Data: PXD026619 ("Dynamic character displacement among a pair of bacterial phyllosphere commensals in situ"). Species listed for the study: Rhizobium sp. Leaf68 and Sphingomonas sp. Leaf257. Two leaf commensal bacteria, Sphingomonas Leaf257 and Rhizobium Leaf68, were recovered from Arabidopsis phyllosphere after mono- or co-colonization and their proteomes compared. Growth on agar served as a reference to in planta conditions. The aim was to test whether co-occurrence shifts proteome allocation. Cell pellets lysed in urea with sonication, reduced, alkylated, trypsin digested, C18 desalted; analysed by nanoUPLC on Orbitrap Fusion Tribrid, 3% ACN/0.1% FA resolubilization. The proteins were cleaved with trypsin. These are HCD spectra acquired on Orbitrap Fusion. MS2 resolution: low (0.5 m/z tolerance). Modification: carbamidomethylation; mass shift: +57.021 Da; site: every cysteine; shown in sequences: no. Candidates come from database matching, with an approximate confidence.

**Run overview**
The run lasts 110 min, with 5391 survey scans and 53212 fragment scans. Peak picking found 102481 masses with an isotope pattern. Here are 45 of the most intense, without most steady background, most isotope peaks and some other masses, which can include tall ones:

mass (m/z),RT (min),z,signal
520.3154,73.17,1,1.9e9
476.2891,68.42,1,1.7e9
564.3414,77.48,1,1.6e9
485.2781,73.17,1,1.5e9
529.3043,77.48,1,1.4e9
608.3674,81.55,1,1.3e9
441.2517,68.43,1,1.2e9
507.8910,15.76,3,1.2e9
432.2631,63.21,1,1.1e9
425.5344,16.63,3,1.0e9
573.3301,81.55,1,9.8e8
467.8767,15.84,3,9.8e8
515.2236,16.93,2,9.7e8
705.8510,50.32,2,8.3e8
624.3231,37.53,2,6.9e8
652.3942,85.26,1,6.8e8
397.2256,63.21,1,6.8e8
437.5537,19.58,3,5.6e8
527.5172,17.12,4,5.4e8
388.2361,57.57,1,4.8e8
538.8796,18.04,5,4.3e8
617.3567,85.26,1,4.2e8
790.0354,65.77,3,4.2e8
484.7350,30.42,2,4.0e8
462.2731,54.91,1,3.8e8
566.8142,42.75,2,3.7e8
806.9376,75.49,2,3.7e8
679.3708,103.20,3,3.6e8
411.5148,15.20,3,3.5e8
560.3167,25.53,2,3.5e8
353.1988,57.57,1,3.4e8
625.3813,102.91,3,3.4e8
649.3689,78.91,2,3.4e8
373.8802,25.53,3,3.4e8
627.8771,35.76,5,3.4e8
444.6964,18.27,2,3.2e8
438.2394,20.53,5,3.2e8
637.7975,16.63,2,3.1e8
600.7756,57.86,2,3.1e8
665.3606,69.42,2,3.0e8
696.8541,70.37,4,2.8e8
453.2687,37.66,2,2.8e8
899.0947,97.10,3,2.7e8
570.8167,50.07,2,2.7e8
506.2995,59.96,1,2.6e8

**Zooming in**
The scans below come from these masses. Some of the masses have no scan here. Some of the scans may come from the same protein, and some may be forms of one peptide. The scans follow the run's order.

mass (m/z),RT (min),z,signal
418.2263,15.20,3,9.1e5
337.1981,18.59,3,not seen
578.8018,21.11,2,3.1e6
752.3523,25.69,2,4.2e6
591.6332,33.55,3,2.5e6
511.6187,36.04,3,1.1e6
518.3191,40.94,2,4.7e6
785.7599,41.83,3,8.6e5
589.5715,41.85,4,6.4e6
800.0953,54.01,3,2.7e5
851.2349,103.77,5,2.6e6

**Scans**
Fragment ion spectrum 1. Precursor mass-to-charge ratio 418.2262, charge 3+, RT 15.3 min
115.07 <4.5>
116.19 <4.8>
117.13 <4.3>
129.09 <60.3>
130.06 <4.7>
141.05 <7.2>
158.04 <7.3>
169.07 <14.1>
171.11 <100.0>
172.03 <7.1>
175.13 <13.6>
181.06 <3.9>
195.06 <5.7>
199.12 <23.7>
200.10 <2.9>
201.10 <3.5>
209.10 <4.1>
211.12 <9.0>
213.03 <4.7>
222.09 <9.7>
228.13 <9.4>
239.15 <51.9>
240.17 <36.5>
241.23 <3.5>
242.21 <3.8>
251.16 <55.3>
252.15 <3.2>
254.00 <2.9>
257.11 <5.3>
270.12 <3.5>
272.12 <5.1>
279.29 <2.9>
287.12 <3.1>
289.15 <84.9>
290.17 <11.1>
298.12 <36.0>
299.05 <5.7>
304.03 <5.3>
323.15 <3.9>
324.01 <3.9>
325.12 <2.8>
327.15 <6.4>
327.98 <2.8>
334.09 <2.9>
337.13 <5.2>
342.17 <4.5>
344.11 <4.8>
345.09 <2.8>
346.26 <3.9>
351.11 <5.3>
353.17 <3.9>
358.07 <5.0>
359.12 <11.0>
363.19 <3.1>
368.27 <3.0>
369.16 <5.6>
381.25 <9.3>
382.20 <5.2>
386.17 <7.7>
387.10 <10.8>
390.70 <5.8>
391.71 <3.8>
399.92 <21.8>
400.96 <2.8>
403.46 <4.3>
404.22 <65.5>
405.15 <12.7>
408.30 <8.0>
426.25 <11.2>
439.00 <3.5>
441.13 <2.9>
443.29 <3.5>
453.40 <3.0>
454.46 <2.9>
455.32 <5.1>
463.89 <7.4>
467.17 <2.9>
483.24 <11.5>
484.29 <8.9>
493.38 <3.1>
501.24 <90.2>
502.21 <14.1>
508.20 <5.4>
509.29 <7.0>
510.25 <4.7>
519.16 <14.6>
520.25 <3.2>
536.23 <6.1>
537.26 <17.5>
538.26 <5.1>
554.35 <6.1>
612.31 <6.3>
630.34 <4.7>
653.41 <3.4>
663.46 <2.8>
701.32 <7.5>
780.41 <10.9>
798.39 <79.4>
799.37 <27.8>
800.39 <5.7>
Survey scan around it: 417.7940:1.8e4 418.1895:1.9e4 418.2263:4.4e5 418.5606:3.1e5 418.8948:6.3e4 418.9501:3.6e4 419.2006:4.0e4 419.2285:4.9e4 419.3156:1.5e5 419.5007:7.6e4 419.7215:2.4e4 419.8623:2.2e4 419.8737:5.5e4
Leading candidate: VVQKPAEPN(deam)GGR (95%)
Source protein: SPOR domain-containing protein (N4G62_11545, A0ABU5LRV1, Sphingomonas sanguinis)
Fragment ions:
m/z 171.11: a2
m/z 501.24: y5
m/z 289.15: y3
m/z 798.39: y8
m/z 404.22: y4
m/z 251.16: y5(2+)
m/z 799.37: y8 iso1
m/z 199.12: b2
m/z 399.92: y8(2+)
m/z 502.21: y5 iso1
m/z 175.13: y1
m/z 405.15: y4 iso1
m/z 483.24: y5-H2O or b9(2+)
m/z 780.41: y8-H2O
m/z 387.10: y4-NH3
m/z 228.13: b4(2+)
m/z 701.32: y7
m/z 327.15: b3
m/z 455.32: b4
m/z 630.34: y6

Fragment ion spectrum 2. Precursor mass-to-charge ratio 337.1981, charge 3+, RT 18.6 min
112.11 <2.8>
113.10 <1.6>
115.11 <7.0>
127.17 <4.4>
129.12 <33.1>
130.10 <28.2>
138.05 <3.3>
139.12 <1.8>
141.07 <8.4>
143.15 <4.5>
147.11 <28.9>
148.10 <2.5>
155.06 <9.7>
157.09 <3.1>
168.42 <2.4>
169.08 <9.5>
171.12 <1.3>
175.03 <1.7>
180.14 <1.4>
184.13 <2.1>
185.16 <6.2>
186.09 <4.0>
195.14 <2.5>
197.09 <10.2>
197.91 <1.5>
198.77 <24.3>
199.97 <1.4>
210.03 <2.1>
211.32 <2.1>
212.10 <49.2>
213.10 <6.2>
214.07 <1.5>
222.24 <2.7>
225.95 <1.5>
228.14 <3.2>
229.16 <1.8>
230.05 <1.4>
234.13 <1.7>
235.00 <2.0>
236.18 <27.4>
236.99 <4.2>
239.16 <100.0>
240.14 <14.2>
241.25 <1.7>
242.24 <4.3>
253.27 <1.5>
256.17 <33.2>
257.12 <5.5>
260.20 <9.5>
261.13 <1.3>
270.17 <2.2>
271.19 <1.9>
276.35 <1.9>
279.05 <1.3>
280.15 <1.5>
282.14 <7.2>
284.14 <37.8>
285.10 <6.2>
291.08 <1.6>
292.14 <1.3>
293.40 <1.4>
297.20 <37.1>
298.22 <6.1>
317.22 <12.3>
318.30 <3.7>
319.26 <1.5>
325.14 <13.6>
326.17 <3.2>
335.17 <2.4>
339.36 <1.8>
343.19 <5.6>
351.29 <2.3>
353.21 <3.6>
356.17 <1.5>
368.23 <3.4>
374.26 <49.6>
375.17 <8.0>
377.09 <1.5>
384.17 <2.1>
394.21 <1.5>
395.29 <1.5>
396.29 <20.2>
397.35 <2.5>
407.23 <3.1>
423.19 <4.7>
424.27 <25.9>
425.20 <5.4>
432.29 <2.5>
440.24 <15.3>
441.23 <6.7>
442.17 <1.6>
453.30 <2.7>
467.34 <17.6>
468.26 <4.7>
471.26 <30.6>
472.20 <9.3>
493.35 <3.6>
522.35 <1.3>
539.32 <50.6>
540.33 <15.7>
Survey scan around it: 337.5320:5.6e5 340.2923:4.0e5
Leading candidate: VRPADPGGLK (95%)
Source protein: SPOR domain-containing protein (N4G62_11545, A0ABU5LRV1, Sphingomonas sanguinis)
Fragment ions:
m/z 239.16: b2-NH3
m/z 539.32: b5
m/z 374.26: y4
m/z 256.17: b2
m/z 471.26: y5
m/z 147.11: y1
m/z 236.18: y5(2+)
m/z 424.27: b4
m/z 396.29: a4
m/z 540.33: b5 iso1
m/z 325.14: a3
m/z 317.22: y3
m/z 260.20: y2
m/z 472.20: y5 iso1
m/z 375.17: y4 iso1
m/z 425.20: b4 iso1
m/z 353.21: b3
m/z 335.17: b3-H2O

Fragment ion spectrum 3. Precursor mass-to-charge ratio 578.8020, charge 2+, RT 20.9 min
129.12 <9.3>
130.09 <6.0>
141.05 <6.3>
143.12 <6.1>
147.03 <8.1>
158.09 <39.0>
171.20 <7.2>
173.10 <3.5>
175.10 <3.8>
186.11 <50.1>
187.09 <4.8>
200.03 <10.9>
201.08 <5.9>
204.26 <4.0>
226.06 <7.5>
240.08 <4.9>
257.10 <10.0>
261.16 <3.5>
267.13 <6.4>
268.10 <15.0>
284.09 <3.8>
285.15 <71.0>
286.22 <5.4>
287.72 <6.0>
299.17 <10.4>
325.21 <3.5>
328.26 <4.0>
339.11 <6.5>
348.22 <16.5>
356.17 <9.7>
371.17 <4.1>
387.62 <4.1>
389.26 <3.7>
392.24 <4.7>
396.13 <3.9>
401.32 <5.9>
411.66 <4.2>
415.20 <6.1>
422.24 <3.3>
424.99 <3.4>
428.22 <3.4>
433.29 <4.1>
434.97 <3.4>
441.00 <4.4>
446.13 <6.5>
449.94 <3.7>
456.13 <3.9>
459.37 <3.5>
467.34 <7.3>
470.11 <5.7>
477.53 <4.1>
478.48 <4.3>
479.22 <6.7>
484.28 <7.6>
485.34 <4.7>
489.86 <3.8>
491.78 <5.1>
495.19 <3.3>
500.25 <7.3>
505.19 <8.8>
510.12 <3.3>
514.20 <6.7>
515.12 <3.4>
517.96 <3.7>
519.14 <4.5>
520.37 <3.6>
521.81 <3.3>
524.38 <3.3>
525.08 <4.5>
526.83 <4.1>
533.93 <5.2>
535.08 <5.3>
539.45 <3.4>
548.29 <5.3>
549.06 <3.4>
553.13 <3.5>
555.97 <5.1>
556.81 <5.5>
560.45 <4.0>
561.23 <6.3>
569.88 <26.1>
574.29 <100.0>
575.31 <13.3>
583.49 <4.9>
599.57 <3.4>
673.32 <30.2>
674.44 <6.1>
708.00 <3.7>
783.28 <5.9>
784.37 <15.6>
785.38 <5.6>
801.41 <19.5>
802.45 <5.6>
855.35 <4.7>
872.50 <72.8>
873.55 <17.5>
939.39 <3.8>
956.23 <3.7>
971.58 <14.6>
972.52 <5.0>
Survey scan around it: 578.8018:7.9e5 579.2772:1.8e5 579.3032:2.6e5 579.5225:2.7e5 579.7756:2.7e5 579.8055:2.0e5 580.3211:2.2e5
Leading candidate: NAVAQVPESGGK (99%)
Source protein: SPOR domain-containing protein (N4G62_11545, A0ABU5LRV1, Sphingomonas sanguinis)
Fragment ions:
m/z 574.29: y6
m/z 872.50: y9
m/z 285.15: b3
m/z 186.11: b2
m/z 158.09: a2
m/z 673.32: y7
m/z 569.88: prec-H2O(2+)
m/z 801.41: y8
m/z 873.55: y9 iso1
m/z 348.22: y4
m/z 784.37: y8-NH3
m/z 268.10: b3-NH3
m/z 971.58: y10
m/z 575.31: y6 iso1
m/z 257.10: a3
m/z 356.17: b4
m/z 129.12: y1-H2O
m/z 147.03: y1
m/z 484.28: b5
m/z 339.11: b4-NH3
m/z 267.13: b3-H2O
m/z 674.44: y7 iso1
m/z 785.38: y8-NH3 iso1
m/z 802.45: y8 iso1
m/z 972.52: y10 iso1
m/z 261.16: y3

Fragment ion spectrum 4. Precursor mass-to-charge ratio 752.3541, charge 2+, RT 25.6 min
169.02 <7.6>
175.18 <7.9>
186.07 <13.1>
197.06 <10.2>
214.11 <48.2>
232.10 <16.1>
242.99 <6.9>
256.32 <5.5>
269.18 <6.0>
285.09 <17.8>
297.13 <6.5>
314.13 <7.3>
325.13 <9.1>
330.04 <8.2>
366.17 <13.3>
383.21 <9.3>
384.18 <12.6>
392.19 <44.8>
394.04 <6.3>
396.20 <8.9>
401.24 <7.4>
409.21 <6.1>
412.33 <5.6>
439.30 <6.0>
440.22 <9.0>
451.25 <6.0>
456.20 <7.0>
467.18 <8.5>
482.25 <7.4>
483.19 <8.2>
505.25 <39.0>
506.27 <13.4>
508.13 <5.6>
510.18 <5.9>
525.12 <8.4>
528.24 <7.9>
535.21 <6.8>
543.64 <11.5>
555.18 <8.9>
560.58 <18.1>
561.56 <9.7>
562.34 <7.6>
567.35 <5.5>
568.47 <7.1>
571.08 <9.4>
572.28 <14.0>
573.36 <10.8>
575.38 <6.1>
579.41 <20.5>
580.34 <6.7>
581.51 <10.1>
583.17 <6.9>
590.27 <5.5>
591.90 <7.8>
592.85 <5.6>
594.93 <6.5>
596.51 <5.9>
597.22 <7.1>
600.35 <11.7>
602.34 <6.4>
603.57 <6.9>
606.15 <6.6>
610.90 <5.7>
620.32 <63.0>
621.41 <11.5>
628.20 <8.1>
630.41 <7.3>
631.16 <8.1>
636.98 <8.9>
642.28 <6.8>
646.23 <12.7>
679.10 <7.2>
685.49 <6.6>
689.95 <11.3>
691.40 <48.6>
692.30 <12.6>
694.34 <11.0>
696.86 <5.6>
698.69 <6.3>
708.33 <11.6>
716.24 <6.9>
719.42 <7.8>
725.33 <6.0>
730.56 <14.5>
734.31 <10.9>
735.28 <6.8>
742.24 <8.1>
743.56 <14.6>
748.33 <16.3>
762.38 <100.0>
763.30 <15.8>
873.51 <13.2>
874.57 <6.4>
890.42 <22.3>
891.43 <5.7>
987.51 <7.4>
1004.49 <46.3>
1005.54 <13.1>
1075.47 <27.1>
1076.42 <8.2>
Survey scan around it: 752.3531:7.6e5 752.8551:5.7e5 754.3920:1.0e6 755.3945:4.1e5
Leading candidate: VNAGSANQAADICGR (99%)
Source protein: SPOR domain-containing protein (N4G62_11545, A0ABU5LRV1, Sphingomonas sanguinis)
Fragment ions:
m/z 762.38: y7
m/z 620.32: y5
m/z 691.40: y6
m/z 214.11: b2
m/z 1004.49: y9
m/z 392.19: y3
m/z 505.25: y4
m/z 1075.47: y10
m/z 890.42: y8
m/z 285.09: b3
m/z 232.10: y2
m/z 763.30: y7 iso1
m/z 743.56: prec-H2O(2+)
m/z 506.27: y4 iso1
m/z 186.07: a2
m/z 1005.54: y9 iso1
m/z 692.30: y6 iso1
m/z 621.41: y5 iso1
m/z 197.06: b2-NH3
m/z 325.13: b4-NH3
m/z 1076.42: y10 iso1
m/z 483.19: b6-NH3
m/z 742.24: b8
m/z 175.18: y1
m/z 987.51: y9-NH3
m/z 401.24: a5
m/z 482.25: b6-H2O
m/z 314.13: a4
m/z 597.22: b7-NH3
m/z 602.34: y5-H2O
m/z 725.33: b8-NH3
m/z 891.43: y8 iso1
m/z 412.33: b5-NH3

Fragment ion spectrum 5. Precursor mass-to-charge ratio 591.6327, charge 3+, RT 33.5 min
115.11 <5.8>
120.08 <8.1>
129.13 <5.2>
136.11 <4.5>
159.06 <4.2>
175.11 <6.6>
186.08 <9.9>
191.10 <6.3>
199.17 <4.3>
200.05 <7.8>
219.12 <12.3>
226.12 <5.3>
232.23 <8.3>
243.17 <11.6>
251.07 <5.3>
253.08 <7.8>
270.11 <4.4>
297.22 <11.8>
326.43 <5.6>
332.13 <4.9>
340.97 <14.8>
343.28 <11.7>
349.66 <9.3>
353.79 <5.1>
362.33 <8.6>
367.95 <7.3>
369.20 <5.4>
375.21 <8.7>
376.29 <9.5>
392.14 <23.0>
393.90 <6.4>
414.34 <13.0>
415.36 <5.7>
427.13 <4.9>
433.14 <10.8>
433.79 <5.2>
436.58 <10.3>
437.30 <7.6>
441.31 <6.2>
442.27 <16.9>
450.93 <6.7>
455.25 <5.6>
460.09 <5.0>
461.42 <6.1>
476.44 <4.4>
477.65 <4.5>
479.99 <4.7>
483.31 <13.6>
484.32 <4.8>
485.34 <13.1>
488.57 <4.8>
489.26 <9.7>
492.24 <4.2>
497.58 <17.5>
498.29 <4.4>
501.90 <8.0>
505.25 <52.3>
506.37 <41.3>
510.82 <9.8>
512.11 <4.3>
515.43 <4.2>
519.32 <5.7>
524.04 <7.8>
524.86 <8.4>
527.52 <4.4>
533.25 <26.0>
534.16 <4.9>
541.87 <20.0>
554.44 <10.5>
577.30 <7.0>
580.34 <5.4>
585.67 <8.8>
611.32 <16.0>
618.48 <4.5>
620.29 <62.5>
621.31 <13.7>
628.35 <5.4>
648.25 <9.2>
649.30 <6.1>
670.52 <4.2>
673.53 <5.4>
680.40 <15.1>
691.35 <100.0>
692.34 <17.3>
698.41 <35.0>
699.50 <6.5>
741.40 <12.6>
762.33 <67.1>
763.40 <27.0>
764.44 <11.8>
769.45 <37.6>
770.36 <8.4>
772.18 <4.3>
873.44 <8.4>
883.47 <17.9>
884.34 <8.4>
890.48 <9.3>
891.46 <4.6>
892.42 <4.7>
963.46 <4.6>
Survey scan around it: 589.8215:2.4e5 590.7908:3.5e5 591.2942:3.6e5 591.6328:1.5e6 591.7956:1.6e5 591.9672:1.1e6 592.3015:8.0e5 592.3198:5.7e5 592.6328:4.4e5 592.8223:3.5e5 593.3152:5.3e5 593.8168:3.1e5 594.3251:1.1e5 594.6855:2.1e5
Against scan 4, the neutral mass is about 269.18 Da heavier. The peaks in common include scan 4's y1, y2, y3, y4, y5, y6, y7 and y8. Shifted by that mass: scan 4's b2 to 483.31 (b4 here), b3 to 554.44 (b5 here).
Leading candidate: LRVNAGSANQAADICGR (99%)
Source protein: SPOR domain-containing protein (N4G62_11545, A0ABU5LRV1, Sphingomonas sanguinis)
Fragment ions:
m/z 691.35: y6
m/z 762.33: y7
m/z 620.29: y5
m/z 505.25: y4
m/z 769.45: b8
m/z 698.41: b7
m/z 763.40: y7 iso1
m/z 392.14: y3
m/z 541.87: b11(2+)
m/z 883.47: b9
m/z 692.34: y6 iso1
m/z 442.27: b9(2+)
m/z 611.32: b6
m/z 680.40: b7-H2O
m/z 621.31: y5 iso1
m/z 483.31: b4
m/z 554.44: b5
m/z 376.29: b8-H2O(2+)
m/z 349.66: b7(2+)
m/z 890.48: y8
m/z 585.67: prec-H2O(3+)
m/z 884.34: b9 iso1
m/z 770.36: b8 iso1
m/z 232.23: y2
m/z 577.30: b12(2+)
m/z 175.11: y1
m/z 699.50: b7 iso1
m/z 484.32: b4 iso1
m/z 891.46: y8 iso1
m/z 270.11: b2

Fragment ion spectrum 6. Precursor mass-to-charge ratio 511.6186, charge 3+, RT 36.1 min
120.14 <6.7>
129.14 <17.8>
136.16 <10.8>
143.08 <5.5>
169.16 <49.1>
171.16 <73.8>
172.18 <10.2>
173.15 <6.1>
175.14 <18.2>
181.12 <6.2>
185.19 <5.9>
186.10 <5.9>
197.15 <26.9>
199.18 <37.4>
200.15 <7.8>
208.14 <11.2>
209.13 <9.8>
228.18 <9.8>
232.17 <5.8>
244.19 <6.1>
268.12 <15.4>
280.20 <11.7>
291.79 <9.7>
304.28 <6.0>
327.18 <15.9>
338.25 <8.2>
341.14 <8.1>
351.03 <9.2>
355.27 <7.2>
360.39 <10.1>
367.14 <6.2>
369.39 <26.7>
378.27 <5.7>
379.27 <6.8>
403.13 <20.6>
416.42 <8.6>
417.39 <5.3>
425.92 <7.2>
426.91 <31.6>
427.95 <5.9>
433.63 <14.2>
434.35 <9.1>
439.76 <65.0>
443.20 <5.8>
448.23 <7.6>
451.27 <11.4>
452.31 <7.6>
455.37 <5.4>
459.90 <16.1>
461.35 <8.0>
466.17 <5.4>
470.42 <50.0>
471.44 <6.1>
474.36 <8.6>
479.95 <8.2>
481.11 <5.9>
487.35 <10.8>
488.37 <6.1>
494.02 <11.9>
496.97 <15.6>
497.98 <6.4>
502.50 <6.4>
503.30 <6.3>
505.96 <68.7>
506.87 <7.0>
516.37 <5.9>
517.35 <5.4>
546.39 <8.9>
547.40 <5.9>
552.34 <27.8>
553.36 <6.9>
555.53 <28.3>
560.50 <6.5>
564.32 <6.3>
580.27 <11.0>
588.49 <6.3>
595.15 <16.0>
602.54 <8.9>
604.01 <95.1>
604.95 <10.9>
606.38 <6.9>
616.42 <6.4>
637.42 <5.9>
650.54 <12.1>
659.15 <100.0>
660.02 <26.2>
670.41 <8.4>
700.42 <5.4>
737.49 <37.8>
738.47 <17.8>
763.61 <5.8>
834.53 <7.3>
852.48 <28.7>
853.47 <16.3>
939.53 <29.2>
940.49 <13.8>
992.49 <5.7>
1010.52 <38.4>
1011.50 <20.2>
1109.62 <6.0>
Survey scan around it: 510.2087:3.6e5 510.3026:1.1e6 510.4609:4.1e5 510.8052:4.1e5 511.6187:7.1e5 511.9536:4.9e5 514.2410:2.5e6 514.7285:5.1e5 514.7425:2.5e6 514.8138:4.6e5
Leading candidate: VVQPVASN(deam)GKTLYR (98%)
Source protein: SPOR domain-containing protein (N4G62_11545, A0ABU5LRV1, Sphingomonas sanguinis)
Fragment ions:
m/z 604.01: y11(2+)
m/z 171.16: a2
m/z 470.42: y8(2+)
m/z 1010.52: y9
m/z 737.49: y6
m/z 199.18: b2
m/z 426.91: y7(2+)
m/z 939.53: y8
m/z 852.48: y7
m/z 555.53: y10(2+)
m/z 552.34: y4
m/z 369.39: y6(2+)
m/z 403.13: y11(3+)
m/z 1011.50: y9 iso1
m/z 175.14: y1
m/z 738.47: y6 iso1
m/z 327.18: b3
m/z 496.97: y9-H2O(2+)
m/z 940.49: y8 iso1
m/z 451.27: y3
m/z 136.16: immonium Y
m/z 338.25: y2
m/z 553.36: y4 iso1
m/z 181.12: b2-H2O
m/z 1109.62: y10
m/z 992.49: y9-H2O

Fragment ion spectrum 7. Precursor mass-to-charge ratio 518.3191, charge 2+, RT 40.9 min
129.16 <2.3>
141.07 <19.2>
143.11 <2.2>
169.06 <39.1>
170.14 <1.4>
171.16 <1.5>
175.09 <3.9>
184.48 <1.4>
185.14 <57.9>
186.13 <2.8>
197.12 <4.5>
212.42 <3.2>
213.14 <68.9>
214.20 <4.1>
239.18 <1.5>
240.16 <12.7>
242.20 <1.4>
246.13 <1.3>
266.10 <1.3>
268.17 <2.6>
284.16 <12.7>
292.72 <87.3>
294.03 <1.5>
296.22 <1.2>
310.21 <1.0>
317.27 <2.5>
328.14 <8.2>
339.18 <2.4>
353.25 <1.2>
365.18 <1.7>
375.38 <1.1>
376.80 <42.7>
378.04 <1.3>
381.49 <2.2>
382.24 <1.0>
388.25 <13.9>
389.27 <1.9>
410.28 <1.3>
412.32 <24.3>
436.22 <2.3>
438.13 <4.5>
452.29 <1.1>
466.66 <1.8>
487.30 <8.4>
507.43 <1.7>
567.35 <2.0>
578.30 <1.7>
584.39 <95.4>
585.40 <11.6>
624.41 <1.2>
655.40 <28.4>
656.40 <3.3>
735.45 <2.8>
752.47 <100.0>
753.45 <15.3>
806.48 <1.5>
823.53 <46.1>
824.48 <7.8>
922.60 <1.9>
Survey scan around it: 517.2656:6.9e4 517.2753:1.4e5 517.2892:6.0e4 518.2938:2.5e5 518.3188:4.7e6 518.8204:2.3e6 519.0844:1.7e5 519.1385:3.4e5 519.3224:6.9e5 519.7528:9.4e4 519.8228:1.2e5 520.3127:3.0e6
Leading candidate: LVAPAPVAAAR (99%)
Source protein: SPOR domain-containing protein (N4G62_11545, A0ABU5LRV1, Sphingomonas sanguinis)
Fragment ions:
m/z 752.47: y8
m/z 584.39: y6
m/z 292.72: y6(2+)
m/z 213.14: b2
m/z 185.14: a2
m/z 823.53: y9
m/z 376.80: y8(2+)
m/z 655.40: y7
m/z 412.32: y9(2+)
m/z 753.45: y8 iso1
m/z 388.25: y4
m/z 284.16: b3
m/z 585.40: y6 iso1
m/z 487.30: y5
m/z 328.14: y7(2+)
m/z 824.48: y9 iso1
m/z 175.09: y1
m/z 656.40: y7 iso1
m/z 735.45: y8-NH3
m/z 317.27: y3
m/z 567.35: y6-NH3
m/z 389.27: y4 iso1

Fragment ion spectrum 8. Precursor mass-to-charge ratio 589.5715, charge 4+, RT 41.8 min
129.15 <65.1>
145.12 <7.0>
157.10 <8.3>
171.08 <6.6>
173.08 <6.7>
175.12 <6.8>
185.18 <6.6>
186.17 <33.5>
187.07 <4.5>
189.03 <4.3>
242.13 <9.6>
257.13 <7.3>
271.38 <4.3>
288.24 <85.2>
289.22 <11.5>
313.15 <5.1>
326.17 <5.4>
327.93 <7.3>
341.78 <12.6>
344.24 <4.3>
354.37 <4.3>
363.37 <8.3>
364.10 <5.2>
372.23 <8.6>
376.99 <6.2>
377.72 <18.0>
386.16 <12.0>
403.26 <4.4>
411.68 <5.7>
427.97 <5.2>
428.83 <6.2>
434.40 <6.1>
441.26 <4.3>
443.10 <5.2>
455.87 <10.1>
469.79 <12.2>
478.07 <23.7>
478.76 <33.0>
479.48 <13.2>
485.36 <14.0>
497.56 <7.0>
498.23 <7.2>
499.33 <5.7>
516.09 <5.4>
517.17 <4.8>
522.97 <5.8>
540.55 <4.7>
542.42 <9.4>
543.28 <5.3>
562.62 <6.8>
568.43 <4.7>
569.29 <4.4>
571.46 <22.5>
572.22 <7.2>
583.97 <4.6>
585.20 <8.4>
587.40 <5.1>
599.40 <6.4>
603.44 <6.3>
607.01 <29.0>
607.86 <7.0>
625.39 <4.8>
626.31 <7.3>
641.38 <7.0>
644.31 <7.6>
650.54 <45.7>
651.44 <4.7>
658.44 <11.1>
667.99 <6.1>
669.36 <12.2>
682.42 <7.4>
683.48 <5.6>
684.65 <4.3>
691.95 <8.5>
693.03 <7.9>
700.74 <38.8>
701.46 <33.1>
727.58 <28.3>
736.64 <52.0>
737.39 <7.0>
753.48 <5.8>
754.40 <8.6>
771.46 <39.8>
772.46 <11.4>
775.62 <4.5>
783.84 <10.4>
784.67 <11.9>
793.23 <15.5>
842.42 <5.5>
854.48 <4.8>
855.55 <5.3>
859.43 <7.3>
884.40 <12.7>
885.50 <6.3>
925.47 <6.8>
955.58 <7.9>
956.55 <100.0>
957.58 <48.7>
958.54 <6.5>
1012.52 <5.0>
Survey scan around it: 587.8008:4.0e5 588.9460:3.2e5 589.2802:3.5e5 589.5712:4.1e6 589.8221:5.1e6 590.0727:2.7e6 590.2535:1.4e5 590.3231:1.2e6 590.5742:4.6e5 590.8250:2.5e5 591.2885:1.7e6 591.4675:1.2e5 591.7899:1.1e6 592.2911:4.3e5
Leading candidate: IKGEGNTAIATSAGKPGGTGAIDLR (98%)
Source protein: SPOR domain-containing protein (N4G62_11545, A0ABU5LRV1, Sphingomonas sanguinis)
Fragment ions:
m/z 956.55: y10
m/z 288.24: y2
m/z 736.64: y16(2+)
m/z 957.58: y10 iso1
m/z 650.54: y14(2+)
m/z 771.46: b8
m/z 700.74: b15(2+) or y15(2+)
m/z 607.01: y13(2+)
m/z 793.23: y17(2+)
m/z 485.36: b5
m/z 884.40: b9
m/z 386.16: b8(2+) or y3-NH3
m/z 772.46: b8 iso1
m/z 242.13: b2
m/z 754.40: b8-NH3
m/z 585.20: prec-H2O(4+)
m/z 157.10: y1-H2O
m/z 955.58: b10
m/z 644.31: y6
m/z 682.42: b7-H2O
m/z 859.43: y9
m/z 175.12: y1
m/z 599.40: b6
m/z 885.50: b9 iso1
m/z 587.40: y5
m/z 403.26: y3

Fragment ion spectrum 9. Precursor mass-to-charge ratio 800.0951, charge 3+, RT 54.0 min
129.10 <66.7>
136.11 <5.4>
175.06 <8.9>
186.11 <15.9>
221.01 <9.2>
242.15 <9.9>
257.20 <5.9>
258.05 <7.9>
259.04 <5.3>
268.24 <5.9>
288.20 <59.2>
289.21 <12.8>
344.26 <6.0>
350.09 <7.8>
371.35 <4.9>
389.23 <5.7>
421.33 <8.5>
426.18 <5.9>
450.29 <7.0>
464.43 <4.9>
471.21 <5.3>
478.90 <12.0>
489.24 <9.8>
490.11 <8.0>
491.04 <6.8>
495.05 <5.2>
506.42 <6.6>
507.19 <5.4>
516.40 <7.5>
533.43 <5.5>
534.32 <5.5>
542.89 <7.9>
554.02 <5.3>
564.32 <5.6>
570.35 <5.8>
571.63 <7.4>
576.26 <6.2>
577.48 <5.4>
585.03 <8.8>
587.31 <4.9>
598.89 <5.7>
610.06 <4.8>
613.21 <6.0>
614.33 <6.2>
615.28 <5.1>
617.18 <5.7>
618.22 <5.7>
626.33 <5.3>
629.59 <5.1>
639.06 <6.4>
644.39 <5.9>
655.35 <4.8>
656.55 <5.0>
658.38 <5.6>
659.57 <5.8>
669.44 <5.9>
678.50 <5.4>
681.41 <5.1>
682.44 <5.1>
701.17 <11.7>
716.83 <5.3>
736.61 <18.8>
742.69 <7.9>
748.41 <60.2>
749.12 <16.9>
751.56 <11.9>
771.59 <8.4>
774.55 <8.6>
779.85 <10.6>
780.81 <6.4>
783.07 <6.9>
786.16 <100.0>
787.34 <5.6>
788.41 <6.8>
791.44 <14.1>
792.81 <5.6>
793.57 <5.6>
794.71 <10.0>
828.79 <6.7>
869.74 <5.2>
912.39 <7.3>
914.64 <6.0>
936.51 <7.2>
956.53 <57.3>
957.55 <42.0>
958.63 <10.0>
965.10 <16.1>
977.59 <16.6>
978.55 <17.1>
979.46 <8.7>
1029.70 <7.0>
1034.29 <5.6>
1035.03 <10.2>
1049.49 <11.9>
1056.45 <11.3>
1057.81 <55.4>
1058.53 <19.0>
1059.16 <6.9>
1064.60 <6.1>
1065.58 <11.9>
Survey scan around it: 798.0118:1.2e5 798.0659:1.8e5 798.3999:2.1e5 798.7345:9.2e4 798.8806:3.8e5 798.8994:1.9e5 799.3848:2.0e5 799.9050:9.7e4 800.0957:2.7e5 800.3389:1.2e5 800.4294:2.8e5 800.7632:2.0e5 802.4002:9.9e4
Against scan 8, the neutral mass is about 43.01 Da heavier. The peaks in common include that scan's y1, y2, y5, y6, y10 and y16(2+).
Leading candidate: (carb)-IKGEGNTAIATSAGKPGGTGAIDLR (75%)
Source protein: SPOR domain-containing protein (N4G62_11545, A0ABU5LRV1, Sphingomonas sanguinis), if the peptide is right
Fragment ions:
m/z 129.10: a1
m/z 748.41: y24(3+)
m/z 288.20: y2
m/z 956.53: y10
m/z 1057.81: y23(2+)
m/z 957.55: y10 iso1
m/z 736.61: y16(2+)
m/z 478.90: y10(2+)
m/z 701.17: y15(2+)
m/z 1056.45: b23(2+)
m/z 175.06: y1
m/z 585.03: b12-H2O(2+)
m/z 516.40: y4
m/z 644.39: y6
m/z 257.20: a2
m/z 471.21: b4
m/z 626.33: y6-H2O
m/z 587.31: y5

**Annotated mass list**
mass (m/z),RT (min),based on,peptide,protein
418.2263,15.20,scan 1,VVQKPAEPN(deam)GGR,SPOR domain-containing protein (A0ABU5LRV1)
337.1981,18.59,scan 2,VRPADPGGLK,SPOR domain-containing protein (A0ABU5LRV1)
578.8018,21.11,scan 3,NAVAQVPESGGK,SPOR domain-containing protein (A0ABU5LRV1)
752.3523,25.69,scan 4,VNAGSANQAADICGR,SPOR domain-containing protein (A0ABU5LRV1)
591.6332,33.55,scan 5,LRVNAGSANQAADICGR,SPOR domain-containing protein (A0ABU5LRV1)
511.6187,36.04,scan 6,VVQPVASN(deam)GKTLYR,SPOR domain-containing protein (A0ABU5LRV1)
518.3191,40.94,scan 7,LVAPAPVAAAR,SPOR domain-containing protein (A0ABU5LRV1)
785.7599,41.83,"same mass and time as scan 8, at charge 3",IKGEGNTAIATSAGKPGGTGAIDLR,SPOR domain-containing protein (A0ABU5LRV1)
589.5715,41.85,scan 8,IKGEGNTAIATSAGKPGGTGAIDLR,SPOR domain-containing protein (A0ABU5LRV1)
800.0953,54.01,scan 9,(carb)-IKGEGNTAIATSAGKPGGTGAIDLR (uncertain),"SPOR domain-containing protein (A0ABU5LRV1), if the peptide is right"
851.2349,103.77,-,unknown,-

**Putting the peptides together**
- Scans 1, 2, 3, 4, 5, 6, 7 and 8: 8 peptides of SPOR domain-containing protein (N4G62_11545, A0ABU5LRV1, Sphingomonas sanguinis). These scans cover residues 81-115, 127-161 and 204-234 of its 246 residues. Scan 9 may belong here too.